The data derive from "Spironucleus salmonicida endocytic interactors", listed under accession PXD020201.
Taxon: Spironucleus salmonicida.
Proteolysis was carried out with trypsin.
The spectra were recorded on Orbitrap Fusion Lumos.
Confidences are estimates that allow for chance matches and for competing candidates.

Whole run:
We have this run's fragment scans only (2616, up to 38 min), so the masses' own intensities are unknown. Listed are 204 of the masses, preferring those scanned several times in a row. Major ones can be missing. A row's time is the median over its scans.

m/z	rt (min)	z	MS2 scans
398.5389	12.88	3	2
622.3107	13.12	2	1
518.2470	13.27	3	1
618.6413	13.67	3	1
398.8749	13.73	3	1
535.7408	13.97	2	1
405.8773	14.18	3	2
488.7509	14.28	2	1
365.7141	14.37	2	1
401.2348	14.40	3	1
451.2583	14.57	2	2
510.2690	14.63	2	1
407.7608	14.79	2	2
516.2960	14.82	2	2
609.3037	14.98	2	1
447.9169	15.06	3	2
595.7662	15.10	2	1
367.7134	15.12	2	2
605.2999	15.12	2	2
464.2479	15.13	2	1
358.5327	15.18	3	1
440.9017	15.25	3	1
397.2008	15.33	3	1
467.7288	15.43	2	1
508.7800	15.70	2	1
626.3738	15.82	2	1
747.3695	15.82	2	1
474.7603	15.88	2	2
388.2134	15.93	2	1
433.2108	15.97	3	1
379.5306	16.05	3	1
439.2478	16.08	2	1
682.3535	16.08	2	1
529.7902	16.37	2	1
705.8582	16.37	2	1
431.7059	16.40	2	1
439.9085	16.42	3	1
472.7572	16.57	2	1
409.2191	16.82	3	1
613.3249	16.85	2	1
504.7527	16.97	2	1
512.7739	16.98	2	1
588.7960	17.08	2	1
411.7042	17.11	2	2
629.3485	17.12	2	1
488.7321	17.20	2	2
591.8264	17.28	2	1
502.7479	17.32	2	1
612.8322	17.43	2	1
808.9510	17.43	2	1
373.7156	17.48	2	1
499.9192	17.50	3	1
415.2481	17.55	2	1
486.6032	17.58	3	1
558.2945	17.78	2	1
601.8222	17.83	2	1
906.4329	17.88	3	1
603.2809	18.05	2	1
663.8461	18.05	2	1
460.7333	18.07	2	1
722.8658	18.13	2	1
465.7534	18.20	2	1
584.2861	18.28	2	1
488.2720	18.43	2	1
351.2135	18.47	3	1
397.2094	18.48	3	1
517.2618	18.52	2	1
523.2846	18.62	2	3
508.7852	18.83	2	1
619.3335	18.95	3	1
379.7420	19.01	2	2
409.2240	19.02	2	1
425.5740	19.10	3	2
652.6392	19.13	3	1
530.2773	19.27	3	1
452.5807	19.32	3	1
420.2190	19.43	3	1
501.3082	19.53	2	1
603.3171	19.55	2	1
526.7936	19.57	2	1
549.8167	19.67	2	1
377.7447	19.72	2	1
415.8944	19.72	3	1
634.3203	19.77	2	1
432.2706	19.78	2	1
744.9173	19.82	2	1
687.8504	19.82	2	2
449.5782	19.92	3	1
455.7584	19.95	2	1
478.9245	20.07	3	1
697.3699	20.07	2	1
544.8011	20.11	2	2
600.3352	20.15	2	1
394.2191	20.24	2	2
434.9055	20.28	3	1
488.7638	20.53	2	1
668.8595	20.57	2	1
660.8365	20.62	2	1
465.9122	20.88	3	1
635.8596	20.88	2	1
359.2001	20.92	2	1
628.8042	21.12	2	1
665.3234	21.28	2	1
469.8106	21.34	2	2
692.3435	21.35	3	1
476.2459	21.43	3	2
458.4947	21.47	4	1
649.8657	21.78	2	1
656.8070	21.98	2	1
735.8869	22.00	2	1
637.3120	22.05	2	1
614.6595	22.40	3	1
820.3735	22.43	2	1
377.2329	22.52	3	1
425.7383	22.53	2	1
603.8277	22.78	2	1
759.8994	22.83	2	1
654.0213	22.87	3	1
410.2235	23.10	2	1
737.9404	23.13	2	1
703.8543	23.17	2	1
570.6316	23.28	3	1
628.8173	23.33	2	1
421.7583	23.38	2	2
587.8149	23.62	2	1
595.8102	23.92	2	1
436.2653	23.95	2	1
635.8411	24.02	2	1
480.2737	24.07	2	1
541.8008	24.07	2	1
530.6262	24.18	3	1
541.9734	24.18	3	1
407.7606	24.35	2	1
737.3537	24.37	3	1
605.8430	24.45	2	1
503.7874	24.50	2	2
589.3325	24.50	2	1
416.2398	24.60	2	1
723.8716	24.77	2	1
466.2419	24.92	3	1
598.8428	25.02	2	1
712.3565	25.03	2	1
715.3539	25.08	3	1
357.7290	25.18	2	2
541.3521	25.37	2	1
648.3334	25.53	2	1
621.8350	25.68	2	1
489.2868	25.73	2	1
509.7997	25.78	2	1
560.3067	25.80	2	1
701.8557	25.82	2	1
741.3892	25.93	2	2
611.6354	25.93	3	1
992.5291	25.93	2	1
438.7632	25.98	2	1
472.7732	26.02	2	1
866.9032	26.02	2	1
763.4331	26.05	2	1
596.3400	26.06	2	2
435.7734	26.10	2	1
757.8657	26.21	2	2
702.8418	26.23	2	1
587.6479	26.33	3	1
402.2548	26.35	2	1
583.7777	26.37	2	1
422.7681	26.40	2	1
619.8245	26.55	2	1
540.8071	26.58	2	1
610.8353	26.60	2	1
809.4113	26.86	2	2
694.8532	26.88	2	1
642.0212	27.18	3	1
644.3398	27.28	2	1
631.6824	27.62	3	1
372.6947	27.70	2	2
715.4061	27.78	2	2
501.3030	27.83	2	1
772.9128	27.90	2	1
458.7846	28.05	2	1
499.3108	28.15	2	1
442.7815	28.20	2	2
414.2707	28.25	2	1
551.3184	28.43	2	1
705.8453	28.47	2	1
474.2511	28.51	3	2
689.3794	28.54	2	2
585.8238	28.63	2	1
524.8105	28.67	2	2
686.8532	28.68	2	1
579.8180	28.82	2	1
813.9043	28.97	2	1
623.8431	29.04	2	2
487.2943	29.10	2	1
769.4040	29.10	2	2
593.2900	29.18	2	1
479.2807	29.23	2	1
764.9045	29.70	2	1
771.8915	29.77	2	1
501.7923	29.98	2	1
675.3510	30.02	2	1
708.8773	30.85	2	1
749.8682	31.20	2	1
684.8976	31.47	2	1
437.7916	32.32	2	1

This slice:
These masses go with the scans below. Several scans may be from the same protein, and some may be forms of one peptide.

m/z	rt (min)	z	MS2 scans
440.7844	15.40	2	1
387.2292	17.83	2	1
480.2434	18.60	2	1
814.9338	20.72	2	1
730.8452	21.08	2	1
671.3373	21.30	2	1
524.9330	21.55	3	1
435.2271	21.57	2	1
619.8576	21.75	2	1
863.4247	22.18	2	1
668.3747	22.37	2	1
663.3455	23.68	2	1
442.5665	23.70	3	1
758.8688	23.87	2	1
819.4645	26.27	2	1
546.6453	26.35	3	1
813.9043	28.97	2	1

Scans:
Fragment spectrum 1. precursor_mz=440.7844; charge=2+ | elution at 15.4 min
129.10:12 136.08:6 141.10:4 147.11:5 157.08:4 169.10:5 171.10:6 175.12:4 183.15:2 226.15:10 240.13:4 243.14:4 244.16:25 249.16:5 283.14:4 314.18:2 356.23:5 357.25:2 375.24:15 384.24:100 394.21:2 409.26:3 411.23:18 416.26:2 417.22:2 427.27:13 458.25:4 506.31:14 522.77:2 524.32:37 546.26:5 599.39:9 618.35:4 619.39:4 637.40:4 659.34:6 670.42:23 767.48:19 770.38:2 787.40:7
Top candidate: IPANKIPK [very strong]
From: Sulfide dehydrogenase (SS50377_19044, V6LCE2)
Identified fragments: y1 at 147.11, y2 at 244.16, y3 at 357.25, y5 at 599.39, y6 at 670.42, y7 at 767.48, y7^2 at 384.24, b5 at 524.32, b6 at 637.40, y1-H2O at 129.10, y2-H2O at 226.15, b5-H2O at 506.31, b6-H2O at 619.39, a2 at 183.15, PA-CO internal at 141.10, PA internal at 169.10, NK internal at 243.14, PAN internal at 283.14, ANK internal at 314.18, NKI internal at 356.23, PANK internal at 411.23, ANKI internal at 427.27
Probable second peptide in the scan: LYEKQIENQR/3 at m/z 440.90, with y1 at 175.12, y3 at 417.22, y4 at 546.26, y5 at 659.34, y6 at 787.40

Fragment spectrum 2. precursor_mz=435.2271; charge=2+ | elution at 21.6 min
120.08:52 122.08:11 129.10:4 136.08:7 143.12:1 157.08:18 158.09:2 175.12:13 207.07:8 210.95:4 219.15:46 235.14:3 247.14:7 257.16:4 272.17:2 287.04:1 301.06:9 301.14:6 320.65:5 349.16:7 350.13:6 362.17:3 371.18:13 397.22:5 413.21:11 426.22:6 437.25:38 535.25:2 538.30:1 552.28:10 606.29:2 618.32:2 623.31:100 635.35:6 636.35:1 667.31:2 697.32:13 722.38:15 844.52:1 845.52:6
Top candidate: FVADYVR [strong]
From: Sulfide dehydrogenase (SS50377_19044, V6LCE2)
Identified fragments: y1 at 175.12, y3 at 437.25, y4 at 552.28, y5 at 623.31, y6 at 722.38, b2 at 247.14, y1-NH3 at 158.09, y2-NH3 at 257.16, y4-NH3 at 535.25, y5-NH3 at 606.29, a2 at 219.15, ADY internal at 350.13, F immonium at 120.08, Y immonium at 136.08

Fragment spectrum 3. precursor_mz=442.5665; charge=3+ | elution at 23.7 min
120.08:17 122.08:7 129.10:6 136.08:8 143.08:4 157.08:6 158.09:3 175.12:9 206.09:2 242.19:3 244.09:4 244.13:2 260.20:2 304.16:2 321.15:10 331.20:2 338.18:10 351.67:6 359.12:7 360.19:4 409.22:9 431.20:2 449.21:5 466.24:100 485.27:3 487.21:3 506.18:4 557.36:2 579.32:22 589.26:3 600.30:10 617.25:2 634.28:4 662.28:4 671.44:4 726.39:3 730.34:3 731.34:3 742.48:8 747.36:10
Top candidate: IKDQDFLGAYR [very strong]
From: Sulfide dehydrogenase (SS50377_19044, V6LCE2)
Identified fragments: y1 at 175.12, y2 at 338.18, y3 at 409.22, y4 at 466.24, y5 at 579.32, y6 at 726.39, b2 at 242.19, b4 at 485.27, b5 at 600.30, b6 at 747.36, y1-NH3 at 158.09, y2-NH3 at 321.15, y4-NH3 at 449.21, b6-NH3 at 730.34, DQ internal at 244.09, KD internal at 244.13, DQD internal at 359.12, KDQD internal at 487.21, DQDF internal at 506.18, F immonium at 120.08, Y immonium at 136.08

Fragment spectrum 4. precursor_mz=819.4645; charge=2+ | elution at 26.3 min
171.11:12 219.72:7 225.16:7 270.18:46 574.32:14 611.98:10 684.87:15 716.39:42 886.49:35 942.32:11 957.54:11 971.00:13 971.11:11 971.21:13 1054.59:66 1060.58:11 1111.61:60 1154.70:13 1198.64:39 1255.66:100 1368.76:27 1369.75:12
Top candidate: VAVIGSGPAGIAAAGEVAK [very strong]
From: Sulfide dehydrogenase (SS50377_19044, V6LCE2)
Identified fragments: y6 at 574.32, y8 at 716.39, y10 at 886.49, y12 at 1054.59, y13 at 1111.61, y14 at 1198.64, y15 at 1255.66, y16^2 at 684.87, b2 at 171.11, b3 at 270.18

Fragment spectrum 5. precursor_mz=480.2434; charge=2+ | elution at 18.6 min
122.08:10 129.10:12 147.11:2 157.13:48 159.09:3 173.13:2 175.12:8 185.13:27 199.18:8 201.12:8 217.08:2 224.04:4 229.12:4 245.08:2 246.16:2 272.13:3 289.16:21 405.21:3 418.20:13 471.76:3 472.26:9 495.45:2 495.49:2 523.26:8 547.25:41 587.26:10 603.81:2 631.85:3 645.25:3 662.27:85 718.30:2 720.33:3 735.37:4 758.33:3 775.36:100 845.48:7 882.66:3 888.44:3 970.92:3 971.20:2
Top candidate: ALLDEENR [very strong]
From: Sulfide dehydrogenase (SS50377_19044, V6LCE2)
Identified fragments: y1 at 175.12, y2 at 289.16, y3 at 418.20, y4 at 547.25, y5 at 662.27, y6 at 775.36, y7 at 888.44, b2 at 185.13, y2-NH3 at 272.13, y6-NH3 at 758.33, a2 at 157.13, LD-CO internal at 201.12, DE-CO internal at 217.08, LD internal at 229.12, DE internal at 245.08

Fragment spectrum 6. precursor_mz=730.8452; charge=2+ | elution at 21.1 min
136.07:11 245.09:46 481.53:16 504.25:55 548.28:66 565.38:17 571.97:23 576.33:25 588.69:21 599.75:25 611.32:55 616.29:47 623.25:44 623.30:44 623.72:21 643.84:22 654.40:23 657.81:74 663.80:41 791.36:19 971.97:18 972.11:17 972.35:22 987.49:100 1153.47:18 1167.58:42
Top candidate: QTPM[Oxidation]PVQDPEFR [strong]
From: Sulfide dehydrogenase (SS50377_19044, V6LCE2)
Identified fragments: y4 at 548.28, y6 at 791.36, y8 at 987.49, y10^2 at 616.29, y10-CH4SO at 1167.58, y11-H2O^2 at 657.81

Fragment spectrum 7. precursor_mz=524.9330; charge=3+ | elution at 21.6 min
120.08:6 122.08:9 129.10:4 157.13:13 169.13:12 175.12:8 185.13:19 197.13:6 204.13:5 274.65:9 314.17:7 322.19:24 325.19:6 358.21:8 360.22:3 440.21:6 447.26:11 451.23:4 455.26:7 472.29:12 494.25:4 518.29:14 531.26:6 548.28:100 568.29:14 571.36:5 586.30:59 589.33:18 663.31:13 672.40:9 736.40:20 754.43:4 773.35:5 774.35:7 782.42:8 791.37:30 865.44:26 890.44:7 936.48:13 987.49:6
Relative to scan 6, this peptide measures about 112.10 Da heavier. The peaks in common include scan 6's y4, y6 and y8.
Top candidate: KQTPMPVQDPEFR [very strong]
From: Sulfide dehydrogenase (SS50377_19044, V6LCE2)
Identified fragments: y1 at 175.12, y2 at 322.19, y3 at 451.23, y4 at 548.28, y4^2 at 274.65, y5 at 663.31, y6 at 791.37, y7 at 890.44, y8 at 987.49, y8^2 at 494.25, b3 at 358.21, b4 at 455.26, b5 at 586.30, b7 at 782.42, y4-NH3 at 531.26, y6-H2O at 773.35, y6-NH3 at 774.35, b2-H2O^2 at 120.08, b5-H2O at 568.29, a7 at 754.43, PV-CO internal at 169.13, PV internal at 197.13, PVQ internal at 325.19, PVQD internal at 440.21
Probable second peptide in the scan: LAEFAASGVGK/2 at m/z 525.28, with b2 at 185.13, y2 at 204.13, b3 at 314.17, y4 at 360.22, y5 at 447.26, y6 at 518.29, y7 at 589.33, y8 at 736.40, y9 at 865.44, y10 at 936.48

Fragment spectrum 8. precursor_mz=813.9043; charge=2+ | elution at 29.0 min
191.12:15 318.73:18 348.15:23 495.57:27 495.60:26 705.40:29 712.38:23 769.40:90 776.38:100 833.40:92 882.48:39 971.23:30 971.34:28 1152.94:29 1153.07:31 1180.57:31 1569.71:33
Top candidate: FAEVYAIGPLPM[Oxidation]M[Oxidation]R [strong]
From: Sulfide dehydrogenase (SS50377_19044, V6LCE2)
Identified fragments: y6 at 776.38, y7 at 833.40, y10 at 1180.57, b3 at 348.15, y6-CH4SO at 712.38, y7-CH4SO at 769.40, a2 at 191.12

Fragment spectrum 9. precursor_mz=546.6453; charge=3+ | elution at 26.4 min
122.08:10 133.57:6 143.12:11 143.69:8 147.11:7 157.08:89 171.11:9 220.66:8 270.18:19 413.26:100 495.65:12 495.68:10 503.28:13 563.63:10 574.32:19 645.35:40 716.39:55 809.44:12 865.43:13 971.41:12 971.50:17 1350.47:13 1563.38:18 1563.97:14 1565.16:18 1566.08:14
The same neutral mass as scan 4, at another charge and at about the same time. Recurring here: scan 4's b2, b3, y6 and y8.
Top candidate: VAVIGSGPAGIAAAGEVAK [strong]
From: Sulfide dehydrogenase (SS50377_19044, V6LCE2)
Identified fragments: y1 at 147.11, y5 at 503.28, y6 at 574.32, y7 at 645.35, y8 at 716.39, b2 at 171.11, b3 at 270.18, b10 at 809.44, a2 at 143.12

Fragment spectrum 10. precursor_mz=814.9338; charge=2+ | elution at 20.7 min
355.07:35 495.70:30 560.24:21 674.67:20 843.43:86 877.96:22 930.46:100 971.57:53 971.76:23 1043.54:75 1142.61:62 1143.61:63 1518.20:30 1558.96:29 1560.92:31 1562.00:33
Top candidate: SASQLVLSPSQQQQK [strong]
From: Uncharacterized protein (SS50377_15187, V6LJW4)
Identified fragments: y7 at 843.43, y8 at 930.46, y9 at 1043.54, y10 at 1142.61, y10+i at 1143.61

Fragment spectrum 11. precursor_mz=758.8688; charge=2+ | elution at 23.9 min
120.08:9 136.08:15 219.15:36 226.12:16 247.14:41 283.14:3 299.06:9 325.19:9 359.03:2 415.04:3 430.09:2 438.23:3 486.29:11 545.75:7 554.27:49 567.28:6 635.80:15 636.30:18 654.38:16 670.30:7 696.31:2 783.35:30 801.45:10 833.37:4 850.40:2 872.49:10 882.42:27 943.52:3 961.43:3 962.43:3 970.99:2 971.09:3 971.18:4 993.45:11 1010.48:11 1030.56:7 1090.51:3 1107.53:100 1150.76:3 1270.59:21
Top candidate: VFYPQVSEEYQK [very strong]
From: Sulfide dehydrogenase (SS50377_19044, V6LCE2)
Identified fragments: y3 at 438.23, y4 at 567.28, y5 at 696.31, y6 at 783.35, y7 at 882.42, y8 at 1010.48, y9 at 1107.53, y9^2 at 554.27, y10 at 1270.59, y10^2 at 635.80, b2 at 247.14, y8-NH3 at 993.45, y9-NH3 at 1090.51, y9-NH3^2 at 545.75, a2 at 219.15, PQ internal at 226.12, PQV internal at 325.19, PQVSEE internal at 670.30, F immonium at 120.08, Y immonium at 136.08, y10^2+i at 636.30

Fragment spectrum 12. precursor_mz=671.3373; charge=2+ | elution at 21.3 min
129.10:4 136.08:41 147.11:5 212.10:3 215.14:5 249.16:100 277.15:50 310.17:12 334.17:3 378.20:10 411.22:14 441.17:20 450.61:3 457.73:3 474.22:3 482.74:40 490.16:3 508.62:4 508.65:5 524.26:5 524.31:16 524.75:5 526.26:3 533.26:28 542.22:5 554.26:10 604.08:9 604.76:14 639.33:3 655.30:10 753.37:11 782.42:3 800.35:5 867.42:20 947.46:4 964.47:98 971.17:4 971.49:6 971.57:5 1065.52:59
Top candidate: YITPNNDITYK [very strong]
From: Sulfide dehydrogenase (SS50377_19044, V6LCE2)
Identified fragments: y1 at 147.11, y2 at 310.17, y3 at 411.22, y4 at 524.31, y5 at 639.33, y6 at 753.37, y7 at 867.42, y8 at 964.47, y8^2 at 482.74, y9 at 1065.52, y9^2 at 533.26, b2 at 277.15, b3 at 378.20, y1-H2O at 129.10, y8-NH3^2 at 474.22, y9-H2O^2 at 524.26, b7-H2O at 800.35, a2 at 249.16, PN internal at 212.10, IT internal at 215.14, PNND internal at 441.17, PNNDI internal at 554.26, PNNDIT internal at 655.30, Y immonium at 136.08

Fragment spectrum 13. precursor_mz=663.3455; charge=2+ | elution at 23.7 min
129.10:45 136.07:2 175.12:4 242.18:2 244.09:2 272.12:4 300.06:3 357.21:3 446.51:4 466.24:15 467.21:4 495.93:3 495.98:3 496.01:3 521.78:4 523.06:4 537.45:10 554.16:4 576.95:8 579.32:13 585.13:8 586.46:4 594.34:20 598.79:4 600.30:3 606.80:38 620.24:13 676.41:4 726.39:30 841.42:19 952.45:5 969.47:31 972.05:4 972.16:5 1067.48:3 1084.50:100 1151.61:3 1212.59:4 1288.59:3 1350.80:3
Same neutral mass as scan 3, at another charge and at about the same time. Recurring here: that scan's b2, b5, y1, y4, y5 and y6.
Top candidate: IKDQDFLGAYR [very strong]
From: Sulfide dehydrogenase (SS50377_19044, V6LCE2)
Identified fragments: y1 at 175.12, y4 at 466.24, y5 at 579.32, y6 at 726.39, y7 at 841.42, y8 at 969.47, y9 at 1084.50, y10 at 1212.59, y10^2 at 606.80, b2 at 242.18, b3 at 357.21, b5 at 600.30, y8-NH3 at 952.45, y9-NH3 at 1067.48, DQ internal at 244.09, Y immonium at 136.07

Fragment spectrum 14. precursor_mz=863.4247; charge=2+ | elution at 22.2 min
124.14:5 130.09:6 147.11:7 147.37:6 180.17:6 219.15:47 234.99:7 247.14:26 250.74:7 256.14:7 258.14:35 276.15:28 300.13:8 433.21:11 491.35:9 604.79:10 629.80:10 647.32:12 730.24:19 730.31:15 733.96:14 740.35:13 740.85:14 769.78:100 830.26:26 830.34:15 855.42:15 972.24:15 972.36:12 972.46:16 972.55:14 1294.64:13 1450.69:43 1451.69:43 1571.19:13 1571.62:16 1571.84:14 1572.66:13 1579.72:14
Top candidate: FVADYVRENNLEEK [strong]
From: Sulfide dehydrogenase (SS50377_19044, V6LCE2)
Identified fragments: y1 at 147.11, y2 at 276.15, y10^2 at 647.32, y12^2 at 740.35, b2 at 247.14, b4 at 433.21, b10^2 at 604.79, b12 at 1450.69, b13 at 1579.72, y1-NH3 at 130.09, y2-H2O at 258.14, a2 at 219.15, y12^2+i at 740.85, b12+i at 1451.69

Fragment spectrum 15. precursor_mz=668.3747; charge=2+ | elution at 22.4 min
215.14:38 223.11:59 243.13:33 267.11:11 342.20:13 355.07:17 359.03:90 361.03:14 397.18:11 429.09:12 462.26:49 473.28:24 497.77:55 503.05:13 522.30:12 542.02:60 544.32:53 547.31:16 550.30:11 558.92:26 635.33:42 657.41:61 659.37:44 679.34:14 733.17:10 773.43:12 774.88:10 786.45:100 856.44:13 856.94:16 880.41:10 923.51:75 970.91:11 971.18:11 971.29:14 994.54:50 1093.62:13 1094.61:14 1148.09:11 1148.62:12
Top candidate: EIVAHEIAGLQR [very strong]
From: Sulfide dehydrogenase (SS50377_19044, V6LCE2)
Identified fragments: y4 at 473.28, y5 at 544.32, y6 at 657.41, y7 at 786.45, y8 at 923.51, y8^2 at 462.26, y9 at 994.54, y9^2 at 497.77, y10 at 1093.62, y10^2 at 547.31, b2 at 243.13, b3 at 342.20, b5 at 550.30, b6 at 679.34, a2 at 215.14, a5 at 522.30, prec-H2O^2 at 659.37, HE internal at 267.11, y10+i at 1094.61

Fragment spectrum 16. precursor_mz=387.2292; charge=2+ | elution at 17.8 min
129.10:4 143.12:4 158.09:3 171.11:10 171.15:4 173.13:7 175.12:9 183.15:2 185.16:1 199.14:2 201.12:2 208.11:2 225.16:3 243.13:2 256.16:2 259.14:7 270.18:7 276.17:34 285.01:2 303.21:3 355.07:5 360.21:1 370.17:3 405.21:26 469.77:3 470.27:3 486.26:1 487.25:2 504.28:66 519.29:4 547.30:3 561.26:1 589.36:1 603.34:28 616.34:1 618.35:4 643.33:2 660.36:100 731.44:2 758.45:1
Top candidate: LGVVETR [very strong]
From: Sulfide dehydrogenase (SS50377_19044, V6LCE2)
Identified fragments: y1 at 175.12, y2 at 276.17, y3 at 405.21, y4 at 504.28, y5 at 603.34, y6 at 660.36, b2 at 171.11, b3 at 270.18, y1-NH3 at 158.09, y2-NH3 at 259.14, y4-H2O at 486.26, y4-NH3 at 487.25, y6-NH3 at 643.33, a2 at 143.12, VV-CO internal at 171.15, VV internal at 199.14, GVV internal at 256.16

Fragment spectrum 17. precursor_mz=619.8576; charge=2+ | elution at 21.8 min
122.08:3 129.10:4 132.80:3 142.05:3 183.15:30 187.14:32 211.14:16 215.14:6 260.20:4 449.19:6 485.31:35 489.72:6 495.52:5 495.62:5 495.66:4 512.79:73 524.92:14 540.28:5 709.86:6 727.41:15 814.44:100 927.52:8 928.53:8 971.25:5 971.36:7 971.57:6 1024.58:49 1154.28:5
Top candidate: TIPISNQPQLK [very strong]
From: Uncharacterized protein (SS50377_15187, V6LJW4)
Identified fragments: y2 at 260.20, y4 at 485.31, y6 at 727.41, y7 at 814.44, y8 at 927.52, y9 at 1024.58, y9^2 at 512.79, b2 at 215.14, y1-H2O at 129.10, a2 at 187.14, IP-CO internal at 183.15, IP internal at 211.14, PISNQ internal at 540.28, y8+i at 928.53

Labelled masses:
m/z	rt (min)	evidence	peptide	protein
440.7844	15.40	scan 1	IPANKIPK	Sulfide dehydrogenase (V6LCE2)
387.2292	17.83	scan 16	LGVVETR	Sulfide dehydrogenase (V6LCE2)
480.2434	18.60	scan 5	ALLDEENR	Sulfide dehydrogenase (V6LCE2)
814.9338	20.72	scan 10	SASQLVLSPSQQQQK	Uncharacterized protein (V6LJW4)
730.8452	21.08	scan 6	QTPM[Oxidation]PVQDPEFR	Sulfide dehydrogenase (V6LCE2)
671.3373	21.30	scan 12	YITPNNDITYK	Sulfide dehydrogenase (V6LCE2)
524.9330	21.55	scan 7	KQTPMPVQDPEFR	Sulfide dehydrogenase (V6LCE2)
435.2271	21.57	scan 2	FVADYVR	Sulfide dehydrogenase (V6LCE2)
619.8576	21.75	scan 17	TIPISNQPQLK	Uncharacterized protein (V6LJW4)
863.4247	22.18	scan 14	FVADYVRENNLEEK	Sulfide dehydrogenase (V6LCE2)
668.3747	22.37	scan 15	EIVAHEIAGLQR	Sulfide dehydrogenase (V6LCE2)
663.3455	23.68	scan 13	IKDQDFLGAYR	Sulfide dehydrogenase (V6LCE2)
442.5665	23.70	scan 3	IKDQDFLGAYR	Sulfide dehydrogenase (V6LCE2)
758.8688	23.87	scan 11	VFYPQVSEEYQK	Sulfide dehydrogenase (V6LCE2)
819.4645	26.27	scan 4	VAVIGSGPAGIAAAGEVAK	Sulfide dehydrogenase (V6LCE2)
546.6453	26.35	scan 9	VAVIGSGPAGIAAAGEVAK	Sulfide dehydrogenase (V6LCE2)
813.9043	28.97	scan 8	FAEVYAIGPLPM[Oxidation]M[Oxidation]R	Sulfide dehydrogenase (V6LCE2)

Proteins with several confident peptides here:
- Scans 1, 2, 3, 4, 5, 6, 7, 8, 9, 11, 12, 13, 14, 15 and 16: 13 peptides of Sulfide dehydrogenase (SS50377_19044, V6LCE2). These scans cover residues 25-35, 229-242, 328-348, 396-406, 455-476, 487-505, 535-553 and 813-824 of its 829 residues.
- Scans 10 and 17: 2 peptides of Uncharacterized protein (SS50377_15187, V6LJW4). These scans cover residues 245-259 and 386-396 of its 527 residues.